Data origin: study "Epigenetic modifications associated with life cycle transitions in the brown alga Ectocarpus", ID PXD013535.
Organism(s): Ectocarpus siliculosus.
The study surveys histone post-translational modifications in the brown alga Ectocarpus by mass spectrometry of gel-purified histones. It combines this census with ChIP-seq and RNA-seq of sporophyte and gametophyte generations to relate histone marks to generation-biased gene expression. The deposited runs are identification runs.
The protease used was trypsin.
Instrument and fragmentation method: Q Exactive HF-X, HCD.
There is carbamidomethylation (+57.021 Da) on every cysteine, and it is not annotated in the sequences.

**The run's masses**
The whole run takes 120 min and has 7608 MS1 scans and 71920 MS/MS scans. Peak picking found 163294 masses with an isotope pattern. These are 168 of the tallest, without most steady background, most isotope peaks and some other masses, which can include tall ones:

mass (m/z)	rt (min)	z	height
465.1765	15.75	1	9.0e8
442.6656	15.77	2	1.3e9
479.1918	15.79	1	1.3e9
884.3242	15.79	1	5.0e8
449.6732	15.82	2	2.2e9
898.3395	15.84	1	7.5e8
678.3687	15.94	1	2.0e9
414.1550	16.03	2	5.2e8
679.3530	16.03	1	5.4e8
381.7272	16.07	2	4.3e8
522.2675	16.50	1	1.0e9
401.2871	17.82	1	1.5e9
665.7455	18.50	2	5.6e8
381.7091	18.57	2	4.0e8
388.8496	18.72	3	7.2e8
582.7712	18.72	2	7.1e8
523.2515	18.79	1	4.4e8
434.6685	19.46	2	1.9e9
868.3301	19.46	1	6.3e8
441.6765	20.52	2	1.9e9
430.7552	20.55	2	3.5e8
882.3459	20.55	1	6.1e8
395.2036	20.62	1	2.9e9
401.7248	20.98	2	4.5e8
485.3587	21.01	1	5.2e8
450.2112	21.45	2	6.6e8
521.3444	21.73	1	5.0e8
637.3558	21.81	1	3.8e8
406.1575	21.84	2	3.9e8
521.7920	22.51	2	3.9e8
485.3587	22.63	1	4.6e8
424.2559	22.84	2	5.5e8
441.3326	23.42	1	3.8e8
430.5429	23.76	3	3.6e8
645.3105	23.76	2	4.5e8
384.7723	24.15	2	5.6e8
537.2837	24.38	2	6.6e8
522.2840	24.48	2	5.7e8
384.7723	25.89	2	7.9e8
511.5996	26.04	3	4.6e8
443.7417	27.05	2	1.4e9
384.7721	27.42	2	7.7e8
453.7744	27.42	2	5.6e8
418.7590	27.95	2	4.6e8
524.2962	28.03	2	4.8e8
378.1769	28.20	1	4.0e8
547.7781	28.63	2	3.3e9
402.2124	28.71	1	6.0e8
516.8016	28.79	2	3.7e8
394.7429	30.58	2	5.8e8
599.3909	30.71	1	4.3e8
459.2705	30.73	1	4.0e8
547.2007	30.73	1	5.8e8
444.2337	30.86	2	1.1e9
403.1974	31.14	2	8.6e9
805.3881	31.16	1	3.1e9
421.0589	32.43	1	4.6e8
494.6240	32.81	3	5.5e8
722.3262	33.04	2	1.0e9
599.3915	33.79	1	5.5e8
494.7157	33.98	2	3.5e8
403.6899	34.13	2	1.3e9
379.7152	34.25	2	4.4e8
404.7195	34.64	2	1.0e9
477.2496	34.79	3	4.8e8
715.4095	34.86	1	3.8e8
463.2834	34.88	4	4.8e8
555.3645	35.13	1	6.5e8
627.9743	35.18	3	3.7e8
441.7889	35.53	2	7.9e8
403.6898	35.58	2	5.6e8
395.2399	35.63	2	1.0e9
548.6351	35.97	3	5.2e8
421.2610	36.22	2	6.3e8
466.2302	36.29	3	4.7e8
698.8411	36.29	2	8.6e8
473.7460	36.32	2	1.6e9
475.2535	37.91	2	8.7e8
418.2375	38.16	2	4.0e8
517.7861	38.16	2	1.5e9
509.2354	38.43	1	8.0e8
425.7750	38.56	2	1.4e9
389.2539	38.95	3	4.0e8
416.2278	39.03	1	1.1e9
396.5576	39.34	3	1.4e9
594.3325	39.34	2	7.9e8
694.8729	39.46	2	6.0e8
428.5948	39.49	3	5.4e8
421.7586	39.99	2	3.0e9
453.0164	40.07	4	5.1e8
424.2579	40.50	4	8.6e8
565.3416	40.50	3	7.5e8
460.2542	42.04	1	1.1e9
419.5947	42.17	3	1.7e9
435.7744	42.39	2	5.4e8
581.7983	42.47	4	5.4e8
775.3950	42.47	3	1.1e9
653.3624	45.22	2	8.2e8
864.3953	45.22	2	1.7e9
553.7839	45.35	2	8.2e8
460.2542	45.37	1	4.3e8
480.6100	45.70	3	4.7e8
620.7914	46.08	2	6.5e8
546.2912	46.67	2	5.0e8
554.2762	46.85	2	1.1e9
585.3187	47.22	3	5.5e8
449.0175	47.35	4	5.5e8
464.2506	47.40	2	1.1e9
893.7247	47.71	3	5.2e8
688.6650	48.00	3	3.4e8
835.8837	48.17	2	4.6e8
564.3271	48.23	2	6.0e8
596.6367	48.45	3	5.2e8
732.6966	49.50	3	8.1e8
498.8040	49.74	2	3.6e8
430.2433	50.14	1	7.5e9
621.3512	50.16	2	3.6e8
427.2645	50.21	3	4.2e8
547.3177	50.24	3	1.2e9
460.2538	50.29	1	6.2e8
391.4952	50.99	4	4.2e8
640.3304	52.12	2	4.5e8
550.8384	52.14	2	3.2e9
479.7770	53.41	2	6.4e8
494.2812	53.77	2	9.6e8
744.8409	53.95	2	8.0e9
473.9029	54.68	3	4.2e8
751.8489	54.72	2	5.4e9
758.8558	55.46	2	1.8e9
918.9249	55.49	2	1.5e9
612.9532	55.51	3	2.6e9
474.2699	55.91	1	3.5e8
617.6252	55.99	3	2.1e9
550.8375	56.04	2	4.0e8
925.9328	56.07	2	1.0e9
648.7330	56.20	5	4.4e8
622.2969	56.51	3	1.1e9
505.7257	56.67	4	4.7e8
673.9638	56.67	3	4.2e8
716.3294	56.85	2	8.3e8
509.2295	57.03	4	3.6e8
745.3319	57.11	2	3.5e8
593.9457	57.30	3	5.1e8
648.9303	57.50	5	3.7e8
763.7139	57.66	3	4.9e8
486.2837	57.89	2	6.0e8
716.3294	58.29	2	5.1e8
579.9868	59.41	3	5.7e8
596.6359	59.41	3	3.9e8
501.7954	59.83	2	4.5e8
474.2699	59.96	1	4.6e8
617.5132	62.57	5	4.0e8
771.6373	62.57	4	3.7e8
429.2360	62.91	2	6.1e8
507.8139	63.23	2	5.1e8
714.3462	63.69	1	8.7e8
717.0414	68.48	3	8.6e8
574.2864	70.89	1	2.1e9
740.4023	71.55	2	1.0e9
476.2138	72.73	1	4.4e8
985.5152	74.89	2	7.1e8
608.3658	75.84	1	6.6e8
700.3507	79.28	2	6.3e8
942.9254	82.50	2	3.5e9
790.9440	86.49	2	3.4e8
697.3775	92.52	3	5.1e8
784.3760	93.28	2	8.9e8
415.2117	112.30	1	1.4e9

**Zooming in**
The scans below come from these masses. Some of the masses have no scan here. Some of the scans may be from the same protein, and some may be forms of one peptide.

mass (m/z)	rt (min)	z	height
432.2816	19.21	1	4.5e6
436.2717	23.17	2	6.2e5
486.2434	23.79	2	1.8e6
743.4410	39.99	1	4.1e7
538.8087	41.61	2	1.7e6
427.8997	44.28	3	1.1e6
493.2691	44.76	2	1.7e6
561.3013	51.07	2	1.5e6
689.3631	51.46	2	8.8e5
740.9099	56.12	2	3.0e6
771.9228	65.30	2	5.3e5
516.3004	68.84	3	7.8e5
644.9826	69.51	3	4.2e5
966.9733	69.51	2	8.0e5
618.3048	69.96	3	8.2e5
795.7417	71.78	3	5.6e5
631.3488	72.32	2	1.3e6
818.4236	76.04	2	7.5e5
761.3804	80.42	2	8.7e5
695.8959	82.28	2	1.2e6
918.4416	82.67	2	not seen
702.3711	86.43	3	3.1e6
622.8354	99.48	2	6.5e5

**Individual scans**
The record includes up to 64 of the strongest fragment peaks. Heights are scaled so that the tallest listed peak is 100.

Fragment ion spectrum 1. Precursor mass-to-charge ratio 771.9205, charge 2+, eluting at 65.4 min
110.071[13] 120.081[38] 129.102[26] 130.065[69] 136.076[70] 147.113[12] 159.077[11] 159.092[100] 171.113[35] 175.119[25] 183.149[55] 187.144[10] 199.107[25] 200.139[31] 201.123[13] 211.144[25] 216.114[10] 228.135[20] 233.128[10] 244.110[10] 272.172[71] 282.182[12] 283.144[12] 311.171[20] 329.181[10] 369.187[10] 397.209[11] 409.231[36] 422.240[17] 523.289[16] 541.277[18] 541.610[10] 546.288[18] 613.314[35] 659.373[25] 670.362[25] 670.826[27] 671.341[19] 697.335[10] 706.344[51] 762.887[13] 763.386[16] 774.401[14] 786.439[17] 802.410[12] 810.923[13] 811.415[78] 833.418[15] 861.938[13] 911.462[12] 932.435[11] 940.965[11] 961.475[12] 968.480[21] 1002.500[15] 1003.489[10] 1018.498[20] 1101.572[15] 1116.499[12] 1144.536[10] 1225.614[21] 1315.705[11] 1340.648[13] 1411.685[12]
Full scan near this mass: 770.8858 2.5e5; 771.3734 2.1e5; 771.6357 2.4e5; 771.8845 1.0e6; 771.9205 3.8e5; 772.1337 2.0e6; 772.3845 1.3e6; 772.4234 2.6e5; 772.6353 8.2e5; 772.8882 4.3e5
Assigned peaks: y1 (147.11), y8 (786.44), y10 (1002.50), y11 (1101.57), y13 (1315.71), b2 (228.14), b3 (329.18), y1-H2O (129.10), b3-H2O (311.17), a2 (200.14)
Best hit: NITIVDTPGVLSGEK (0.65); NITLVDTPGVLSGEK (0.25)
I/L variants: identical fragment masses.
Protein: RME1, RME-1/EHD family ATPase with a C-terminal EH domain (RME1, D7G401)

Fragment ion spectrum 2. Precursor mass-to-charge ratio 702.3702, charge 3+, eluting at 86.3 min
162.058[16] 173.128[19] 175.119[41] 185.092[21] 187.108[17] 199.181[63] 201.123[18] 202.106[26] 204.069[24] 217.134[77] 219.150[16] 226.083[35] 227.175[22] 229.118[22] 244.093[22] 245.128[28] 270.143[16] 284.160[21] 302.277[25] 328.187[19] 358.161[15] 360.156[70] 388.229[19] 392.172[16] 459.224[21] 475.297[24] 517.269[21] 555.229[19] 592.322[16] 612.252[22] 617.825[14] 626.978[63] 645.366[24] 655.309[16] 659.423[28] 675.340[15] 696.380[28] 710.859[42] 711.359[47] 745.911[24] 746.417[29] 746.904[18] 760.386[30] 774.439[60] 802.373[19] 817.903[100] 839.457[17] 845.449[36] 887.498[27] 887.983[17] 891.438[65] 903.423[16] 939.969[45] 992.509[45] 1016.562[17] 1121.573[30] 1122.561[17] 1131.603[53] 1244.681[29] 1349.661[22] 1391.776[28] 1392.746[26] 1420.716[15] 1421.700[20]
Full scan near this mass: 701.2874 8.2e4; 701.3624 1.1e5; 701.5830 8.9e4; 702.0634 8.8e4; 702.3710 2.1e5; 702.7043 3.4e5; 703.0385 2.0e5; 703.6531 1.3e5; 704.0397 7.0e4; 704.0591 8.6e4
Assigned peaks: y1 (175.12), y4 (388.23), y5 (517.27), y6 (645.37), y8 (845.45), y9 (992.51), y10 (1121.57), y11++ (617.83), y12 (1349.66), y12++ (675.34), y13 (1420.72), y13++ (710.86), y14++ (760.39), y15++ (817.90), y16++ (891.44), y17++ (939.97), y17+++ (626.98), b2 (227.18), a2 (199.18), DLE internal (358.16), PFD internal (360.16), PFDV internal (459.22), y13++ isotope (711.36)
Best hit: LLPFDVADLEFAEKEAAAR (0.99)
Protein: Uncharacterized protein (Esi_0182_0044, D8LGZ6)
Apparently also in the isolation window: ENSPSVVFIDEIDAIATKR, charge 3, m/z 702.04; its peaks: b2 (244.09), y4 (475.30), y6 (659.42), y10 (1131.60), y11 (1244.68)

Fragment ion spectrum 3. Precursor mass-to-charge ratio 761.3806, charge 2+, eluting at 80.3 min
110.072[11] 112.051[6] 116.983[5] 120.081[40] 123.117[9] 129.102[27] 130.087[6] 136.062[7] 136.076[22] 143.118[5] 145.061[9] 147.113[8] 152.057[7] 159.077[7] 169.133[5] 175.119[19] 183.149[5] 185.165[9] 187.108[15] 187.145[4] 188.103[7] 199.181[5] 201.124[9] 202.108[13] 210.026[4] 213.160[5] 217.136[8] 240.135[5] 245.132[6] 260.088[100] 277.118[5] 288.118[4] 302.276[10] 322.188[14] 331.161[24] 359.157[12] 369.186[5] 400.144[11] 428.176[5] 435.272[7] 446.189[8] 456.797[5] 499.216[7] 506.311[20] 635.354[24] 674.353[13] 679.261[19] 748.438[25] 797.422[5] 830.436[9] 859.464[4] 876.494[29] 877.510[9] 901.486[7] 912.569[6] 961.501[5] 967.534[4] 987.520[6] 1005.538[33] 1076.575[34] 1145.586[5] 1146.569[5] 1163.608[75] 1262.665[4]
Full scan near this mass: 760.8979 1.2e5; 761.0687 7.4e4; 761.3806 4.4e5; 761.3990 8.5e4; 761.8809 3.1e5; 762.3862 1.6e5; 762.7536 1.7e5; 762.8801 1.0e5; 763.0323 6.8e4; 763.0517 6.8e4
Assigned peaks: y1 (175.12), y2 (322.19), y3 (435.27), y4 (506.31), y5 (635.35), y6 (748.44), y7 (876.49), y8 (1005.54), y9 (1076.58), y10 (1163.61), y11 (1262.67), b2 (145.06), b3 (260.09), b4 (359.16), b5 (446.19), y7-NH3 (859.46), y8-H2O (987.52), b5-H2O (428.18), b6-H2O (499.22), a4 (331.16), SA internal (159.08), VS internal (187.11), SAE internal (288.12), imm(F) (120.08)
Best hit: SGDVSAEQLEALFR (0.99)
Protein: Cwf19-like C-terminal domain-containing protein (Esi_0116_0007, D8LD91)

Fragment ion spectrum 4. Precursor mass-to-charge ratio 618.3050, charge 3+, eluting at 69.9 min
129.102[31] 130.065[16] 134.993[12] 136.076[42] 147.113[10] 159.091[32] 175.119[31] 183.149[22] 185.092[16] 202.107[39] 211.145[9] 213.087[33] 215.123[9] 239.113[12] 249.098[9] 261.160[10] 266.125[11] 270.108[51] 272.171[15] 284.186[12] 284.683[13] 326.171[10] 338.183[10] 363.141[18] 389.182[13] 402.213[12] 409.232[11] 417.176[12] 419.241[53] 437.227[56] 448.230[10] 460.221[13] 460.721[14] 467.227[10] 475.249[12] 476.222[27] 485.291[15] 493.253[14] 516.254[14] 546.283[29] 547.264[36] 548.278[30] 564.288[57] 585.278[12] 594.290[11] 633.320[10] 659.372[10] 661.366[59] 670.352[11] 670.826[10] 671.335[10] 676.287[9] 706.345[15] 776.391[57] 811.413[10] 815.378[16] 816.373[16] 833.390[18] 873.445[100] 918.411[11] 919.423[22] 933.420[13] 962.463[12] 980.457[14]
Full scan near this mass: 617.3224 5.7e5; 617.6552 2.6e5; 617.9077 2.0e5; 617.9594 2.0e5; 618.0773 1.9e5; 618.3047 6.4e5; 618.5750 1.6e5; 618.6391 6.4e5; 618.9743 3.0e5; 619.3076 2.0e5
Assigned peaks: y1 (175.12), y3 (419.24), y4 (548.28), y5 (661.37), y6 (776.39), y7 (873.45), y7++ (437.23), b2 (266.13), b4 (493.25), b5 (564.29), b8 (833.39), b9 (980.46), y3-NH3 (402.21), b2-NH3 (249.10), b3-NH3 (363.14), b4-NH3 (476.22), b5-H2O (546.28), b5-NH3 (547.26), b8-H2O (815.38), PD-CO internal (185.09), PD internal (213.09), PGD internal (270.11), PDL internal (326.17), PGDF internal (417.18)
Best hit: QHNLAPGDFPDLEPFR (0.99)
Protein: RME1, RME-1/EHD family ATPase with a C-terminal EH domain (RME1, D7G401)

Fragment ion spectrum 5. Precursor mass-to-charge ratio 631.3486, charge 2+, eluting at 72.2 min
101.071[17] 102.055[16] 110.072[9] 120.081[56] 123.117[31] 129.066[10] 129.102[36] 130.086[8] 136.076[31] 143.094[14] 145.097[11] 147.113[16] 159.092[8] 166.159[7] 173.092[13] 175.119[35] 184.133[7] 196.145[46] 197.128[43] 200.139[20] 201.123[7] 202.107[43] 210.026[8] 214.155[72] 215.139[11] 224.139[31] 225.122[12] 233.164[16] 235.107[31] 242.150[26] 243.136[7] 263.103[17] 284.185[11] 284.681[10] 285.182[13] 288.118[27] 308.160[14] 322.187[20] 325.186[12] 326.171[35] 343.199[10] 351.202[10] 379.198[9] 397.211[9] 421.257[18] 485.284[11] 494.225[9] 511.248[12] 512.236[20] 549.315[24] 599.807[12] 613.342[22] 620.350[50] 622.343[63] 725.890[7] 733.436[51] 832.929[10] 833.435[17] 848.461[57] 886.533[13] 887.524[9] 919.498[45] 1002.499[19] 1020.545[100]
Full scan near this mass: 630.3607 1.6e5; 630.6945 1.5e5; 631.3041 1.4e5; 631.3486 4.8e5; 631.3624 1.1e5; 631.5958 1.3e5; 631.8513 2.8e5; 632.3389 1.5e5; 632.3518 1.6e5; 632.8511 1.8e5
Assigned peaks: y1 (175.12), y2 (322.19), y3 (421.26), y4 (549.32), y5 (620.35), y6 (733.44), y7 (848.46), y8 (919.50), y9 (1020.55), b2 (242.15), b3 (343.20), b2-H2O (224.14), b2-NH3 (225.12), b3-H2O (325.19), b3-NH3 (326.17), b4-NH3 (397.21), b5-H2O (511.25), b5-NH3 (512.24), a1 (101.07), a2 (214.16), parent-H2O++ (622.34), TA-CO internal (145.10), TA internal (173.09), LT-H2O internal (197.13), LT internal (215.14), TAD internal (288.12), imm(F) (120.08)
Best hit: QLTADLAQVFR (0.99)
Protein: RME1, RME-1/EHD family ATPase with a C-terminal EH domain (RME1, D7G401)

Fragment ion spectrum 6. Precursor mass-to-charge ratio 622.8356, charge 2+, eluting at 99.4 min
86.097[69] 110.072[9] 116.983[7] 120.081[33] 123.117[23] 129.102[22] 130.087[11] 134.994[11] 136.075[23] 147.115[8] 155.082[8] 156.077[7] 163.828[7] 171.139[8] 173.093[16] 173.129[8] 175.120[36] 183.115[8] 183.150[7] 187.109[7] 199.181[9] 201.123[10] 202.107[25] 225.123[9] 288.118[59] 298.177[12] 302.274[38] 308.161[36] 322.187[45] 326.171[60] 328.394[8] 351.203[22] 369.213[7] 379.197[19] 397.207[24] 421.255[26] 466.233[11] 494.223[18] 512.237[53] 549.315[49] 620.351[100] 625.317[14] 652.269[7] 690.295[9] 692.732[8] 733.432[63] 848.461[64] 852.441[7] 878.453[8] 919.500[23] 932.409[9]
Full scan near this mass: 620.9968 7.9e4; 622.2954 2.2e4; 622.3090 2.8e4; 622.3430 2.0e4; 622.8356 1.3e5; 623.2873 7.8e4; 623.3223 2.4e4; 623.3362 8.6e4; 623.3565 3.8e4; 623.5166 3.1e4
Compared with scan 5, this peptide measures about 17.03 Da lighter. Shared peaks include scan 5's y1, y2, y3, y4, y5, y6, y7 and y8. Shifted by that mass: that scan's b2 to 225.12, b3 to 326.17.
Assigned peaks: y1 (175.12), y2 (322.19), y3 (421.26), y4 (549.32), y5 (620.35), y6 (733.43), y7 (848.46), y8 (919.50), b2 (225.12), b3 (326.17), b4 (397.21), b5 (512.24), b6 (625.32), b3-H2O (308.16), b4-H2O (379.20), b5-H2O (494.22), a3 (298.18), a4 (369.21), TA-H2O internal (155.08), TA internal (173.09), TAD internal (288.12), imm(L/I) (86.10), imm(F) (120.08)
Best hit: (pyro)-QLTADLAQVFR (0.99)
Protein: RME1, RME-1/EHD family ATPase with a C-terminal EH domain (RME1, D7G401)

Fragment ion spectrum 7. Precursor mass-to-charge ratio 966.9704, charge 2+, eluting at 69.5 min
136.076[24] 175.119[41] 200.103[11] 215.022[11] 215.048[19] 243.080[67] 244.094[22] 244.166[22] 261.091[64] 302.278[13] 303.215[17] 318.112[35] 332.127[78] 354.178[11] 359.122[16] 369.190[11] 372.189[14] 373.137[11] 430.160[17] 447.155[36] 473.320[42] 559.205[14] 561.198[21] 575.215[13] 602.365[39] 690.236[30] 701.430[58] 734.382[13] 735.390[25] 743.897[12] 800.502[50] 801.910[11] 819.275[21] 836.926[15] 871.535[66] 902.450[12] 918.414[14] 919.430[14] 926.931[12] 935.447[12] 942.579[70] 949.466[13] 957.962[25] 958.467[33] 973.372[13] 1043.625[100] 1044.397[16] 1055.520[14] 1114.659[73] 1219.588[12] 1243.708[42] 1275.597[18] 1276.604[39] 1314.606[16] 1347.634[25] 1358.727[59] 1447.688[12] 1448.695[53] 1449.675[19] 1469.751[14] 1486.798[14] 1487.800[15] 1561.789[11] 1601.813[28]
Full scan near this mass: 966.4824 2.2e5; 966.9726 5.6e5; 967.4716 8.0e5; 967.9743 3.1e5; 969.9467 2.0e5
Assigned peaks: y1 (175.12), y2 (303.22), y4 (473.32), y5 (602.37), y6 (701.43), y7 (800.50), y8 (871.54), y9 (942.58), y10 (1043.63), y11 (1114.66), y12 (1243.71), y13 (1358.73), y14 (1486.80), y14++ (743.90), y15 (1601.81), y16++ (836.93), y17++ (902.45), b2 (261.09), b3 (332.13), b4 (447.16), b5 (575.22), b6 (690.24), b7 (819.28), y14-NH3 (1469.75), y14-NH3++ (735.39), b2-H2O (243.08), b10-H2O (1044.40), parent-H2O++ (957.96), parent-NH3++ (958.47), DQ internal (244.09), MAD internal (318.11), DQD internal (359.12), QDE internal (373.14), ADQD internal (430.16), y14 isotope (1487.80)
Best hit: (ac)-SMADQDEATAAVVEGLKR (0.99)
Protein: RME1, RME-1/EHD family ATPase with a C-terminal EH domain (RME1, D7G401)

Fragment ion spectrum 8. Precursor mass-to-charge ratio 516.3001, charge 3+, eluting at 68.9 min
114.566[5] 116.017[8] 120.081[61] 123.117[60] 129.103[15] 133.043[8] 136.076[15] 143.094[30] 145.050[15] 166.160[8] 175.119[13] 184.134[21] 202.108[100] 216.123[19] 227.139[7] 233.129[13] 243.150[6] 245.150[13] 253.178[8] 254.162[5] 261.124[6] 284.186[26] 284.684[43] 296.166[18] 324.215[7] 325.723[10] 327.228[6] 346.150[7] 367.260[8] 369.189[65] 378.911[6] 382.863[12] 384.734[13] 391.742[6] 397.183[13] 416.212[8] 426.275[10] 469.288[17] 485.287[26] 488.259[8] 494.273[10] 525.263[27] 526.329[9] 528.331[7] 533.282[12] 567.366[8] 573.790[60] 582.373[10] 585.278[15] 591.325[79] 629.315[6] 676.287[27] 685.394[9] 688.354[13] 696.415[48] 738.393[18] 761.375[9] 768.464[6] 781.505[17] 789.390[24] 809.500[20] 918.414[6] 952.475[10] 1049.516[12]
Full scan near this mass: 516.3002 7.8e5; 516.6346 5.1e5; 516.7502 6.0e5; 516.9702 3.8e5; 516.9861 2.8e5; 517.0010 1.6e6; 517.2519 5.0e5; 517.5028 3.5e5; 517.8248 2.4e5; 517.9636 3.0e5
Assigned peaks: y1 (175.12), y4 (494.27), y5 (591.33), y5++ (296.17), y6 (738.39), b5 (469.29), b6 (582.37), b7 (696.42), b8 (809.50), a8 (781.51), imm(F) (120.08), imm(Y) (136.08)
Best hit: RGVGVLNIFPGYVR (0.99)
Protein: Uncharacterized protein (Esi_0182_0044, D8LGZ6)

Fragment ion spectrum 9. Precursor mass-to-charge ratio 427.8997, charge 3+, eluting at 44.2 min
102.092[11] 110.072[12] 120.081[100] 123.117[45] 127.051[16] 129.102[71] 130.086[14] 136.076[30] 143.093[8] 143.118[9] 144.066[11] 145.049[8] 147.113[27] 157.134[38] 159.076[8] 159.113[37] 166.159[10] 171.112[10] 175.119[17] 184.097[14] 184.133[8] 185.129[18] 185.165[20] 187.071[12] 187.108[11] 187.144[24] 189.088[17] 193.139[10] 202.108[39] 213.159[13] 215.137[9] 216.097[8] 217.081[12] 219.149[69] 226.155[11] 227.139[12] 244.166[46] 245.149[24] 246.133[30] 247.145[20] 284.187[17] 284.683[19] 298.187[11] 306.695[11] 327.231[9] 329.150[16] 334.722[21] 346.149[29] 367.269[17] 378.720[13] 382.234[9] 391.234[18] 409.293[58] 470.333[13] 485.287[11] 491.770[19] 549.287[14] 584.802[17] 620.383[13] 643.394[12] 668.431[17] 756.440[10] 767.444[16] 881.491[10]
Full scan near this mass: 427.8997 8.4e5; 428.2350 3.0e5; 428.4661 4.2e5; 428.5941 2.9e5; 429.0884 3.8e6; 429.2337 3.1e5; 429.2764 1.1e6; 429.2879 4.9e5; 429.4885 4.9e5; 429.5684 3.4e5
Assigned peaks: y1 (147.11), y2 (244.17), y3 (391.23), y5 (620.38), y6 (767.44), y7 (881.49), y8++ (491.77), y9++ (549.29), y10++ (584.80), b2 (185.13), y1-H2O (129.10), y1-NH3 (130.09), y2-H2O (226.16), y2-NH3 (227.14), a2 (157.13), imm(F) (120.08)
Best hit: LADTNFTKFPK (0.99)
Protein: RME1, RME-1/EHD family ATPase with a C-terminal EH domain (RME1, D7G401)

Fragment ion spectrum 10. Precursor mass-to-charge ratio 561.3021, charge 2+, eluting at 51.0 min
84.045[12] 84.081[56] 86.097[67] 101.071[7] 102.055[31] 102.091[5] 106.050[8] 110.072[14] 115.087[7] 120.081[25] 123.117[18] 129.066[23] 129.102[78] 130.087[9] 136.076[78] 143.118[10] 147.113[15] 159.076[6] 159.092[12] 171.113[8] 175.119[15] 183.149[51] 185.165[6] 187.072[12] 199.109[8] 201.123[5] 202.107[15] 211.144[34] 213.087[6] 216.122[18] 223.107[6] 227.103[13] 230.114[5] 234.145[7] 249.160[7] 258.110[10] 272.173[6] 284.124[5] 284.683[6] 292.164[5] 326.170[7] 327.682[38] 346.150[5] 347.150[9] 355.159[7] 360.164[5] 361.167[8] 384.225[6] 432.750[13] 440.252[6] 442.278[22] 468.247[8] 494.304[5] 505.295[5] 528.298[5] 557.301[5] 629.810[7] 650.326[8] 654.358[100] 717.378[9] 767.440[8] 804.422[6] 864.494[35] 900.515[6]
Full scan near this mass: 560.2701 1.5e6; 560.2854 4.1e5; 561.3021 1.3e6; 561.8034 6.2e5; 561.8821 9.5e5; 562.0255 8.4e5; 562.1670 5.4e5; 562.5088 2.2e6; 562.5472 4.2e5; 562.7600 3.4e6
Assigned peaks: y1 (175.12), y2 (272.17), y4 (442.28), y5 (557.30), y6 (654.36), y6++ (327.68), y7 (767.44), y7++ (384.23), y8 (864.49), y8++ (432.75), b2 (129.07), b3 (258.11), b4 (355.16), b5 (468.25), a2 (101.07), a3 (230.11), a5 (440.25), GEP internal (284.12), LPD internal (326.17), imm(E-H2O) (84.05), imm(L/I) (86.10), imm(E) (102.06)
Best hit: AGEPLPDGLPR (0.99)
Protein: RME1, RME-1/EHD family ATPase with a C-terminal EH domain (RME1, D7G401)

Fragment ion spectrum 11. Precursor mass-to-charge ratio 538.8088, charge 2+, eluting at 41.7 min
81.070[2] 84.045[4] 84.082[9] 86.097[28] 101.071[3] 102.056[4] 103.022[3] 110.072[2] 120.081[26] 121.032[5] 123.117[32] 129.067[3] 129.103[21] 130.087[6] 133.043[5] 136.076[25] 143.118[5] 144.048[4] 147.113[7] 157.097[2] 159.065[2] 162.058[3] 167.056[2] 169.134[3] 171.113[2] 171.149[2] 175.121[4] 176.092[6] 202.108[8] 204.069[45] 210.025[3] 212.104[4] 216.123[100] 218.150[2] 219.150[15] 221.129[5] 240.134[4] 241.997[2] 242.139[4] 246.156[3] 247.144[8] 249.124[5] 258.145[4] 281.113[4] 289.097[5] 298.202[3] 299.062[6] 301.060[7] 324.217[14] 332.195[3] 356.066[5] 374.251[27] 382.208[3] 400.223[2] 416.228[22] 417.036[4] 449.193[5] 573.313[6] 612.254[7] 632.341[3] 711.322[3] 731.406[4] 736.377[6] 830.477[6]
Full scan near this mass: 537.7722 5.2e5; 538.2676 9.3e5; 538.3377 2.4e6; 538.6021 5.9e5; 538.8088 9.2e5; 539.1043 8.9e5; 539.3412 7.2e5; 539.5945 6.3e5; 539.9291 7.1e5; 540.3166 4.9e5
Assigned peaks: y1 (147.11), y3 (332.20), y6 (632.34), y7 (731.41), y8 (830.48), b2 (247.14), y1-H2O (129.10), y1-NH3 (130.09), a2 (219.15), imm(Q-NH3) (84.05), imm(K-NH3) (84.08), imm(Q) (101.07), imm(F) (120.08)
Best hit: FVVVNSVQGK (0.90)
Protein: Uncharacterized protein (Esi_0182_0044, D8LGZ6)

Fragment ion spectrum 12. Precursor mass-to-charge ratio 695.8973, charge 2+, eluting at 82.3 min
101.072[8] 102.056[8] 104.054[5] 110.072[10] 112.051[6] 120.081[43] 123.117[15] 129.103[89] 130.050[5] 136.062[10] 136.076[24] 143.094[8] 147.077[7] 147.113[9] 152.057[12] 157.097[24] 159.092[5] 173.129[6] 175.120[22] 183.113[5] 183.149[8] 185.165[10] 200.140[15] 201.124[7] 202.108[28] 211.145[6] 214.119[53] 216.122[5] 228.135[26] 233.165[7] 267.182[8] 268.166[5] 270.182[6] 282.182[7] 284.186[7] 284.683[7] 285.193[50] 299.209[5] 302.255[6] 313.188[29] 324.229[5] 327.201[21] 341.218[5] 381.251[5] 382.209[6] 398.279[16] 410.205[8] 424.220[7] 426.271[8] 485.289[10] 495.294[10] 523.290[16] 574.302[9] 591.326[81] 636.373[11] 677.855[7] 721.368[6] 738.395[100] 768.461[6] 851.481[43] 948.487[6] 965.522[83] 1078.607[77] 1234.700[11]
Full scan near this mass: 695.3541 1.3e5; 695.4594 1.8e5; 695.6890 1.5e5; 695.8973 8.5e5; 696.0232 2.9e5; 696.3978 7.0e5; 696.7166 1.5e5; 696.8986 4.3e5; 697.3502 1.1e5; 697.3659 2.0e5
Against scan 8, the neutral mass is about 156.10 Da lighter. The peaks in common include that scan's y1, y5 and y6. Moved by the same mass: scan 8's b5 to 313.19 (b4 here), b6 to 426.27 (b5 here).
Assigned peaks: y1 (175.12), y5 (591.33), y6 (738.40), y7 (851.48), y8 (965.52), y9 (1078.61), y11 (1234.70), b2 (157.10), b3 (214.12), b4 (313.19), b5 (426.27), y5-NH3 (574.30), y6-NH3 (721.37), y8-NH3 (948.49), b6-NH3 (523.29), b7-NH3 (636.37), a2 (129.10), a4 (285.19), a5 (398.28), LN-CO internal (200.14), LN internal (228.14), GVL internal (270.18), VLN internal (327.20), LNI internal (341.22), imm(F) (120.08), imm(Y) (136.08)
Best hit: GVGVLNIFPGYVR (0.99)
Protein: Uncharacterized protein (Esi_0182_0044, D8LGZ6)

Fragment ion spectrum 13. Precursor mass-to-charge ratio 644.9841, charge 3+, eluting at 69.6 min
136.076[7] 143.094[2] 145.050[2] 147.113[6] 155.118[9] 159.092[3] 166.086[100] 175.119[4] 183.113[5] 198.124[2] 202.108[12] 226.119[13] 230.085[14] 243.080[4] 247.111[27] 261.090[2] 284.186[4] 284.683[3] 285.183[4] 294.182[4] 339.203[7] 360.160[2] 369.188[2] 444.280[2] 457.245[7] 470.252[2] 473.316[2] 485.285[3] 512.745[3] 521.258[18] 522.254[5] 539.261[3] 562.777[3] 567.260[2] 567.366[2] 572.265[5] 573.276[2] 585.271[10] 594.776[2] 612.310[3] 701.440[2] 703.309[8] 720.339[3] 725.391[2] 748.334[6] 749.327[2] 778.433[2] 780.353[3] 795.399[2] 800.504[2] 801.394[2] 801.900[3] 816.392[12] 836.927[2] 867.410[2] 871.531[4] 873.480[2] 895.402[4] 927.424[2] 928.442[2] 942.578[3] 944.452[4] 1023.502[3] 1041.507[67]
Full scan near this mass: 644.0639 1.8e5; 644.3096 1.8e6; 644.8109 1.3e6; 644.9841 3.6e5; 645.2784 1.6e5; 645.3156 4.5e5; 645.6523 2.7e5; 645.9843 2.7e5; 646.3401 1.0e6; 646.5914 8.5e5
Same neutral mass as scan 7, at another charge and at about the same time. Recurring here: that scan's b2, y1, y4, y6, y7, y8, y9 and y16++.
Assigned peaks: y1 (175.12), y4 (473.32), y6 (701.44), y7 (800.50), y8 (871.53), y9 (942.58), y15++ (801.39), y16++ (836.93), b2 (261.09), b2-H2O (243.08), y15++ isotope (801.90)
Best hit: (ac)-SMADQDEATAAVVEGLKR (0.90)
Protein: RME1, RME-1/EHD family ATPase with a C-terminal EH domain (RME1, D7G401)
Apparently also in the isolation window: VM(ox)PQLMDYFK, charge 2, m/z 644.31; its peaks: y1 (147.11), b2 (247.11), y2 (294.18), y3 (457.25), y5 (703.31), y6 (816.39), y7 (944.45), y8 (1041.51)

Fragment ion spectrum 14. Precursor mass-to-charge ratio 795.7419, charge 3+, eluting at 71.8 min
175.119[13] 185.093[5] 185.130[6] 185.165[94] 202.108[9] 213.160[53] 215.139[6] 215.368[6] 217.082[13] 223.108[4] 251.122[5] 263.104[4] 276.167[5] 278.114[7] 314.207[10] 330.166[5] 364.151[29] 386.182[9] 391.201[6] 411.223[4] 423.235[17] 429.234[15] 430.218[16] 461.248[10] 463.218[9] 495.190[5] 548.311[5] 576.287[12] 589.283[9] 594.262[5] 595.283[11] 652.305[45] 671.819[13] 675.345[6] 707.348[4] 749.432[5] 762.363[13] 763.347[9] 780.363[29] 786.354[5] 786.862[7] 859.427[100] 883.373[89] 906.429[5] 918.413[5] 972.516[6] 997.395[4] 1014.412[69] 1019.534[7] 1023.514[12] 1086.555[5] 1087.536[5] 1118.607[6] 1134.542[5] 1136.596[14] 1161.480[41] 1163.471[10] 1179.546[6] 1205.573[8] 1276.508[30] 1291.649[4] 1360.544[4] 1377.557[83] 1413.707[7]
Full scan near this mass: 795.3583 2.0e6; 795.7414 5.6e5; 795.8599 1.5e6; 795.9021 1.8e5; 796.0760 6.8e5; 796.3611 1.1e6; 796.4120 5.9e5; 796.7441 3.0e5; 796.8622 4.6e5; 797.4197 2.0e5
Assigned peaks: y1 (175.12), y5 (461.25), y7 (675.35), y9 (859.43), y9++ (430.22), y10 (972.52), y11 (1086.56), b9 (1023.51), b10 (1136.60), b12 (1413.71), b12++ (707.35), a2 (223.11)
Best hit: YSSAEKPFILYNIPSVDAASGR (0.90)
Protein: Hypoxia-inducible factor 1 alpha inhibitor (Hypoxia-inducible factor asparagine hydroxylase) (Esi_0153_0005, D7FL26)

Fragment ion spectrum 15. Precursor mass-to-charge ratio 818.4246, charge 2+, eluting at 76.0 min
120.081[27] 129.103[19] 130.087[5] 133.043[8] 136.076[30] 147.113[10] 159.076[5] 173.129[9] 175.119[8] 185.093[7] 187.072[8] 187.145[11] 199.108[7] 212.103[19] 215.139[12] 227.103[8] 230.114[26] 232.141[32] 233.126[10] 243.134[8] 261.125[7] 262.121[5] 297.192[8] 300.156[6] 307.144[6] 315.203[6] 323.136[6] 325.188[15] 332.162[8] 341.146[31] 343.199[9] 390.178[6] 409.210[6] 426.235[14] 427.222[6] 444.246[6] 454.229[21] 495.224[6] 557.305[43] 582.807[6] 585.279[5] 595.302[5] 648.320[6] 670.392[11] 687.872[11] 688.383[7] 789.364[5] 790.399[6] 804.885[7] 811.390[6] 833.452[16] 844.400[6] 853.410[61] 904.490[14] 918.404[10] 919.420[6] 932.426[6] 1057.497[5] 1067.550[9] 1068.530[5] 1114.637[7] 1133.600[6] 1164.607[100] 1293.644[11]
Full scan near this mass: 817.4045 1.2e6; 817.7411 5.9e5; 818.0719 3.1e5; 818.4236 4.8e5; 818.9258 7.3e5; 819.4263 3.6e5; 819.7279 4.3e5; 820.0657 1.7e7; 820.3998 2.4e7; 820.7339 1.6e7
Assigned peaks: y1 (175.12), y2 (232.14), y5 (557.31), y6 (670.39), y7 (833.45), y8 (904.49), y9 (1067.55), y10 (1164.61), y10++ (582.81), y11 (1293.64), b3 (230.11), b4 (343.20), b3-H2O (212.10), b4-H2O (325.19), b5-H2O (454.23), a4 (315.20), TL-CO internal (187.15), EP-CO internal (199.11), TL internal (215.14), EP internal (227.10), LE internal (243.13), PY internal (261.13), PYA internal (332.16), PYAY internal (495.22), imm(Y) (136.08)
Best hit: GATLEPYAYIPLDGR (0.99)
Protein: Uncharacterized protein (Esi_0159_0040, D7FLE4)

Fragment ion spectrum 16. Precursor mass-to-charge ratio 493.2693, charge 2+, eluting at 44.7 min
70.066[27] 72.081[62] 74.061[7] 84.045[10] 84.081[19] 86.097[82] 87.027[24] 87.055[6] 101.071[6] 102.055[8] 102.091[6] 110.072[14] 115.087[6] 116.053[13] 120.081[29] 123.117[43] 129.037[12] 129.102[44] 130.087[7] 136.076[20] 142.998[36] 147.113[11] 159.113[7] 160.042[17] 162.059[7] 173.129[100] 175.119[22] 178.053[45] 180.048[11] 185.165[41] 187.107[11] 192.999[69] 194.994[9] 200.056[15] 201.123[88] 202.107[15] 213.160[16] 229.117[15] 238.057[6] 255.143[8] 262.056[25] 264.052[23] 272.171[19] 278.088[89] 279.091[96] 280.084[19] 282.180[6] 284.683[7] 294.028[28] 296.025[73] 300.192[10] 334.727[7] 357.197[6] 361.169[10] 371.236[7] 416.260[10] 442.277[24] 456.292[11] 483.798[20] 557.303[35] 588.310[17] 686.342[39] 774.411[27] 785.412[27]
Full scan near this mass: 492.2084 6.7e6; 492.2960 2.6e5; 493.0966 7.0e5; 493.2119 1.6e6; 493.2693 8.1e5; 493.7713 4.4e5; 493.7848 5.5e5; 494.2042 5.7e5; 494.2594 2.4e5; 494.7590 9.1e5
Assigned peaks: y1 (175.12), y2 (272.17), y3 (371.24), y4 (442.28), y5 (557.30), y6 (686.34), y7 (785.41), b2 (201.12), b3 (300.19), y2-NH3 (255.14), b3-H2O (282.18), a2 (173.13), imm(P) (70.07), imm(V) (72.08), imm(E-H2O) (84.05), imm(L/I) (86.10), imm(E) (102.06)
Best hit: SLVEDAVPR (0.99)
Protein: O-fucosyltransferase family protein (Esi_0078_0067, D8LT53)

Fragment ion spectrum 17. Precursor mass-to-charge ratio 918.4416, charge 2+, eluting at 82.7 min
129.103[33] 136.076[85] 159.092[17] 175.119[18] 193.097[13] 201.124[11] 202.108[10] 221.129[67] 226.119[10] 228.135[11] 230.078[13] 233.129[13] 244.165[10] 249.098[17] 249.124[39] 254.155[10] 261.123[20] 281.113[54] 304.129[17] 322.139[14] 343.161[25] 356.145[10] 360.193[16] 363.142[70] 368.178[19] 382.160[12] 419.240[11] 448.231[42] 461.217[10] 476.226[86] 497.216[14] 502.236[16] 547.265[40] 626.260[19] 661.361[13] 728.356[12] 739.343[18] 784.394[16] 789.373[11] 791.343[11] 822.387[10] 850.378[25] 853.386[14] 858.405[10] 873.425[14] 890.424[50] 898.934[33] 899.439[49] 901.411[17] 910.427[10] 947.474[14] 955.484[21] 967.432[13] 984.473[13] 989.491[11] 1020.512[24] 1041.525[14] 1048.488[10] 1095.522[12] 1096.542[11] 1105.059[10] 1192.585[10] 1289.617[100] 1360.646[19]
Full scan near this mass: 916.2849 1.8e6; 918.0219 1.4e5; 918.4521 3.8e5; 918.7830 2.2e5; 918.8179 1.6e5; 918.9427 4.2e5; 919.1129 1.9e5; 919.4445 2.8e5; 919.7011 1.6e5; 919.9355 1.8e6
Compared with scan 4, the neutral mass is about 17.02 Da lighter. Recurring here: scan 4's y1, y3 and y5. Moved by the same mass: that scan's b2 to 249.10, b4 to 476.23, b5 to 547.27.
Assigned peaks: y1 (175.12), y3 (419.24), y5 (661.36), y8 (1020.51), y11 (1289.62), y12 (1360.65), b2 (249.10), b3 (363.14), b4 (476.23), b5 (547.27), y13-H2O++ (728.36), b15-H2O++ (822.39), a4 (448.23), APG internal (226.12)
Best hit: (pyro)-QHNLAPGDFPDLEPFR (0.99)
Protein: RME1, RME-1/EHD family ATPase with a C-terminal EH domain (RME1, D7G401)

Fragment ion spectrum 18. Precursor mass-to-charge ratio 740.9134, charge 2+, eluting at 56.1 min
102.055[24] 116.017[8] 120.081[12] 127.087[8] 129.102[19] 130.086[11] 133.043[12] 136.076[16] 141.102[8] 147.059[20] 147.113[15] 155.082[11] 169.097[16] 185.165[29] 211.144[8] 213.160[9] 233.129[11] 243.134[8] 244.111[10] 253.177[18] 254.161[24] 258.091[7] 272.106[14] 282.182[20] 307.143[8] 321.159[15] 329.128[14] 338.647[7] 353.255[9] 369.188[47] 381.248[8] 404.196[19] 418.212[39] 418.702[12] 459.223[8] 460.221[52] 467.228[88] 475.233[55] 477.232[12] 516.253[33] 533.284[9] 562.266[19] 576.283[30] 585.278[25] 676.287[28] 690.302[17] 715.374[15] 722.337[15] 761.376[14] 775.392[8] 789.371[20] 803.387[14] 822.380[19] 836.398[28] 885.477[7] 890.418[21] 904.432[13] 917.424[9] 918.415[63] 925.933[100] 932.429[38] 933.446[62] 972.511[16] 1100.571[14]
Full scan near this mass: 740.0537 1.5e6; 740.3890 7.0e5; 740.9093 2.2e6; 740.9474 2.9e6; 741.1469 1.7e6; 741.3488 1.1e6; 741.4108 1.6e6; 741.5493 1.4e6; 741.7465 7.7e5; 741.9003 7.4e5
Assigned peaks: y6 (715.37), y8 (885.48), y9 (972.51), y10 (1100.57), b2 (169.10), b3 (282.18), b4 (381.25), a2 (141.10), a4 (353.26)
Best hit: APLVQSGLPNDTLR (0.90)
Protein: RME1, RME-1/EHD family ATPase with a C-terminal EH domain (RME1, D7G401)

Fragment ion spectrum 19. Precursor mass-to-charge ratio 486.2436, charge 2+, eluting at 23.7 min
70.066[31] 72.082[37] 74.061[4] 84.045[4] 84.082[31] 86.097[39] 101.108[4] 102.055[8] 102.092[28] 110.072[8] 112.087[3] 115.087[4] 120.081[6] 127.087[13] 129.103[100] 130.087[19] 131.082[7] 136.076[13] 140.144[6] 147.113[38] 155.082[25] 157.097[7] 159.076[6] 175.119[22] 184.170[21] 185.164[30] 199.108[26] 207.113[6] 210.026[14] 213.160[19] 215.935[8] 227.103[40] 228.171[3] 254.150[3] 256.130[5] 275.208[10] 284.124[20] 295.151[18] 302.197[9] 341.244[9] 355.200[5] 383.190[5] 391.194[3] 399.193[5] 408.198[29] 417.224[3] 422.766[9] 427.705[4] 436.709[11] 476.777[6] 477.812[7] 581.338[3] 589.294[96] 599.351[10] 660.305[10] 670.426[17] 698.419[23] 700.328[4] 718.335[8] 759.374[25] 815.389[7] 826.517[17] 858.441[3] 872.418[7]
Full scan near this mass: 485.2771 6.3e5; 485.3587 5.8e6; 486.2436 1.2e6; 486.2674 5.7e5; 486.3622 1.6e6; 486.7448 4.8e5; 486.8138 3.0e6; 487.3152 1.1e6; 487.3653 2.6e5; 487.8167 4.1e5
Assigned peaks: y1 (175.12), y3 (391.19), y5 (589.29), y5++ (295.15), y6 (718.34), y7 (815.39), y7++ (408.20), y8 (872.42), y8++ (436.71), b2 (157.10), b3 (254.15), b4 (383.19), y6-H2O (700.33), y7-H2O++ (399.19), y8-H2O++ (427.71), a2 (129.10), a4 (355.20), GPE internal (284.12), imm(P) (70.07), imm(V) (72.08), imm(T) (74.06), imm(E-H2O) (84.05), imm(E) (102.06), imm(R-NH3) (112.09)
Best hit: VGPEPTTDR (0.99)
Protein: a variant or close relative of RME1, RME-1/EHD family ATPase with a C-terminal EH domain (RME1, D7G401)
Apparently also in the isolation window: IVVNEQNR, charge 2, m/z 486.27; its peaks: b2 (213.16), y3 (417.22), y5 (660.31), y6 (759.37), y7 (858.44)

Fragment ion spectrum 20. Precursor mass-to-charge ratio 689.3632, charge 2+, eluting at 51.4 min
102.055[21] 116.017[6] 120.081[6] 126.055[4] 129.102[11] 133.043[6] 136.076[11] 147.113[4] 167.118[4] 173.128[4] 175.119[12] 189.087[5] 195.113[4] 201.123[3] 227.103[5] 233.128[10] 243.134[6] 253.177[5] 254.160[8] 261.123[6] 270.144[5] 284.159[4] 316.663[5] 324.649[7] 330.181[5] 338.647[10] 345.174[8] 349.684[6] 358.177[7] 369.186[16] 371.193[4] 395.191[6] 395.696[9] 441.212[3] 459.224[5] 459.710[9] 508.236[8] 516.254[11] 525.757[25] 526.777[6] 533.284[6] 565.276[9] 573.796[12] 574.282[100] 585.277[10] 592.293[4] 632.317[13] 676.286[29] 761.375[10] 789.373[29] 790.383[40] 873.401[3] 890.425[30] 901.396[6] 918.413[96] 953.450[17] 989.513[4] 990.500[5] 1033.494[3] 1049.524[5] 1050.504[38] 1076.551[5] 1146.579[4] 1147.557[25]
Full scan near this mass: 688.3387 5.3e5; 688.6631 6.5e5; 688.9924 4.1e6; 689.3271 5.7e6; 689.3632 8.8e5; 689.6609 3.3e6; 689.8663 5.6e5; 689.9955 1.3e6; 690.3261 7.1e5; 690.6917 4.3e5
Assigned peaks: y1 (147.11), y6 (592.29), y10 (989.51), y11 (1076.55), b2 (189.09), y1-H2O (129.10), y6-H2O (574.28), b3-H2O (284.16), b4-H2O (371.19), b6-NH3 (585.28)
Best hit: TSLSVNALTADGTK (0.90)
Protein: Uncharacterized protein (Esi_0182_0044, D8LGZ6)

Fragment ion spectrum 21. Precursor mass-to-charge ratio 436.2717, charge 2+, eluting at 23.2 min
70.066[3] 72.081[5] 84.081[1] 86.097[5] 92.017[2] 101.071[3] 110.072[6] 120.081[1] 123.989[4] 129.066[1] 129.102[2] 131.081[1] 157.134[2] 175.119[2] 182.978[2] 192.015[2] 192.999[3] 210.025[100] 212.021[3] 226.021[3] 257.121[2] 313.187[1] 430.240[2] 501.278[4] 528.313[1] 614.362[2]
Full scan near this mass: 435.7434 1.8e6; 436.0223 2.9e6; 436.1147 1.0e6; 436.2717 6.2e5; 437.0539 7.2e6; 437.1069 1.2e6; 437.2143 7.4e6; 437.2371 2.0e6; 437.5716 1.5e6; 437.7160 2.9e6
Assigned peaks: y1 (175.12), imm(V) (72.08), imm(K-NH3) (84.08), imm(L/I) (86.10)
Best hit: INELVKR (0.60)
Protein: RME1, RME-1/EHD family ATPase with a C-terminal EH domain (RME1, D7G401), if the peptide is right

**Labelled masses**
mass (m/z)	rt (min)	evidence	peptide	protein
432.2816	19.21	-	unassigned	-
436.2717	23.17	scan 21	INELVKR (uncertain)	RME1, if the peptide is right
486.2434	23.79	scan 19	VGPEPTTDR	a variant or close relative of RME1
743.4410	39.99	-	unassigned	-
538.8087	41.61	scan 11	FVVVNSVQGK	Uncharacterized protein (D8LGZ6)
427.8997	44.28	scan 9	LADTNFTKFPK	RME1
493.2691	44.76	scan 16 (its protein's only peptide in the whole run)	SLVEDAVPR	O-fucosyltransferase family protein (D8LT53) (rests on one peptide)
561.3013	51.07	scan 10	AGEPLPDGLPR	RME1
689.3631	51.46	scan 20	TSLSVNALTADGTK	Uncharacterized protein (D8LGZ6)
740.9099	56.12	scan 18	APLVQSGLPNDTLR	RME1
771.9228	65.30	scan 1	NITIVDTPGVLSGEK (I or L uncertain)	RME1
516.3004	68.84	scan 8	RGVGVLNIFPGYVR	Uncharacterized protein (D8LGZ6)
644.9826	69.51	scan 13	(ac)-SMADQDEATAAVVEGLKR	RME1
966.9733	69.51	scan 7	(ac)-SMADQDEATAAVVEGLKR	RME1
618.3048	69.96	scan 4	QHNLAPGDFPDLEPFR	RME1
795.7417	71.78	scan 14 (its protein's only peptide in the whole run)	YSSAEKPFILYNIPSVDAASGR	Hypoxia-inducible factor 1 alpha inhibitor (Hypoxia-inducible factor asparagine hydroxylase) (D7FL26) (rests on one peptide)
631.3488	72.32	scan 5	QLTADLAQVFR	RME1
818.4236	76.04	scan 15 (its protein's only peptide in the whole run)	GATLEPYAYIPLDGR	Uncharacterized protein (D7FLE4) (rests on one peptide)
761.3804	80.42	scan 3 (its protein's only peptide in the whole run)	SGDVSAEQLEALFR	Cwf19-like C-terminal domain-containing protein (D8LD91) (rests on one peptide)
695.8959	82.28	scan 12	GVGVLNIFPGYVR	Uncharacterized protein (D8LGZ6)
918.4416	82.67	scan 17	(pyro)-QHNLAPGDFPDLEPFR	RME1
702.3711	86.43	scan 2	LLPFDVADLEFAEKEAAAR	Uncharacterized protein (D8LGZ6)
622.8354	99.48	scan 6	(pyro)-QLTADLAQVFR	RME1

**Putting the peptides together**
- Scans 1, 4, 5, 6, 7, 9, 10, 13, 17, 18 and 19: 8 peptides of RME1, RME-1/EHD family ATPase with a C-terminal EH domain (RME1, D7G401) or of its close relatives. Scan 21 may belong here too.
- Scans 2, 8, 11, 12 and 20: 5 peptides of Uncharacterized protein (Esi_0182_0044, D8LGZ6). These scans cover residues 99-117, 233-242 and 272-299 of its 368 residues.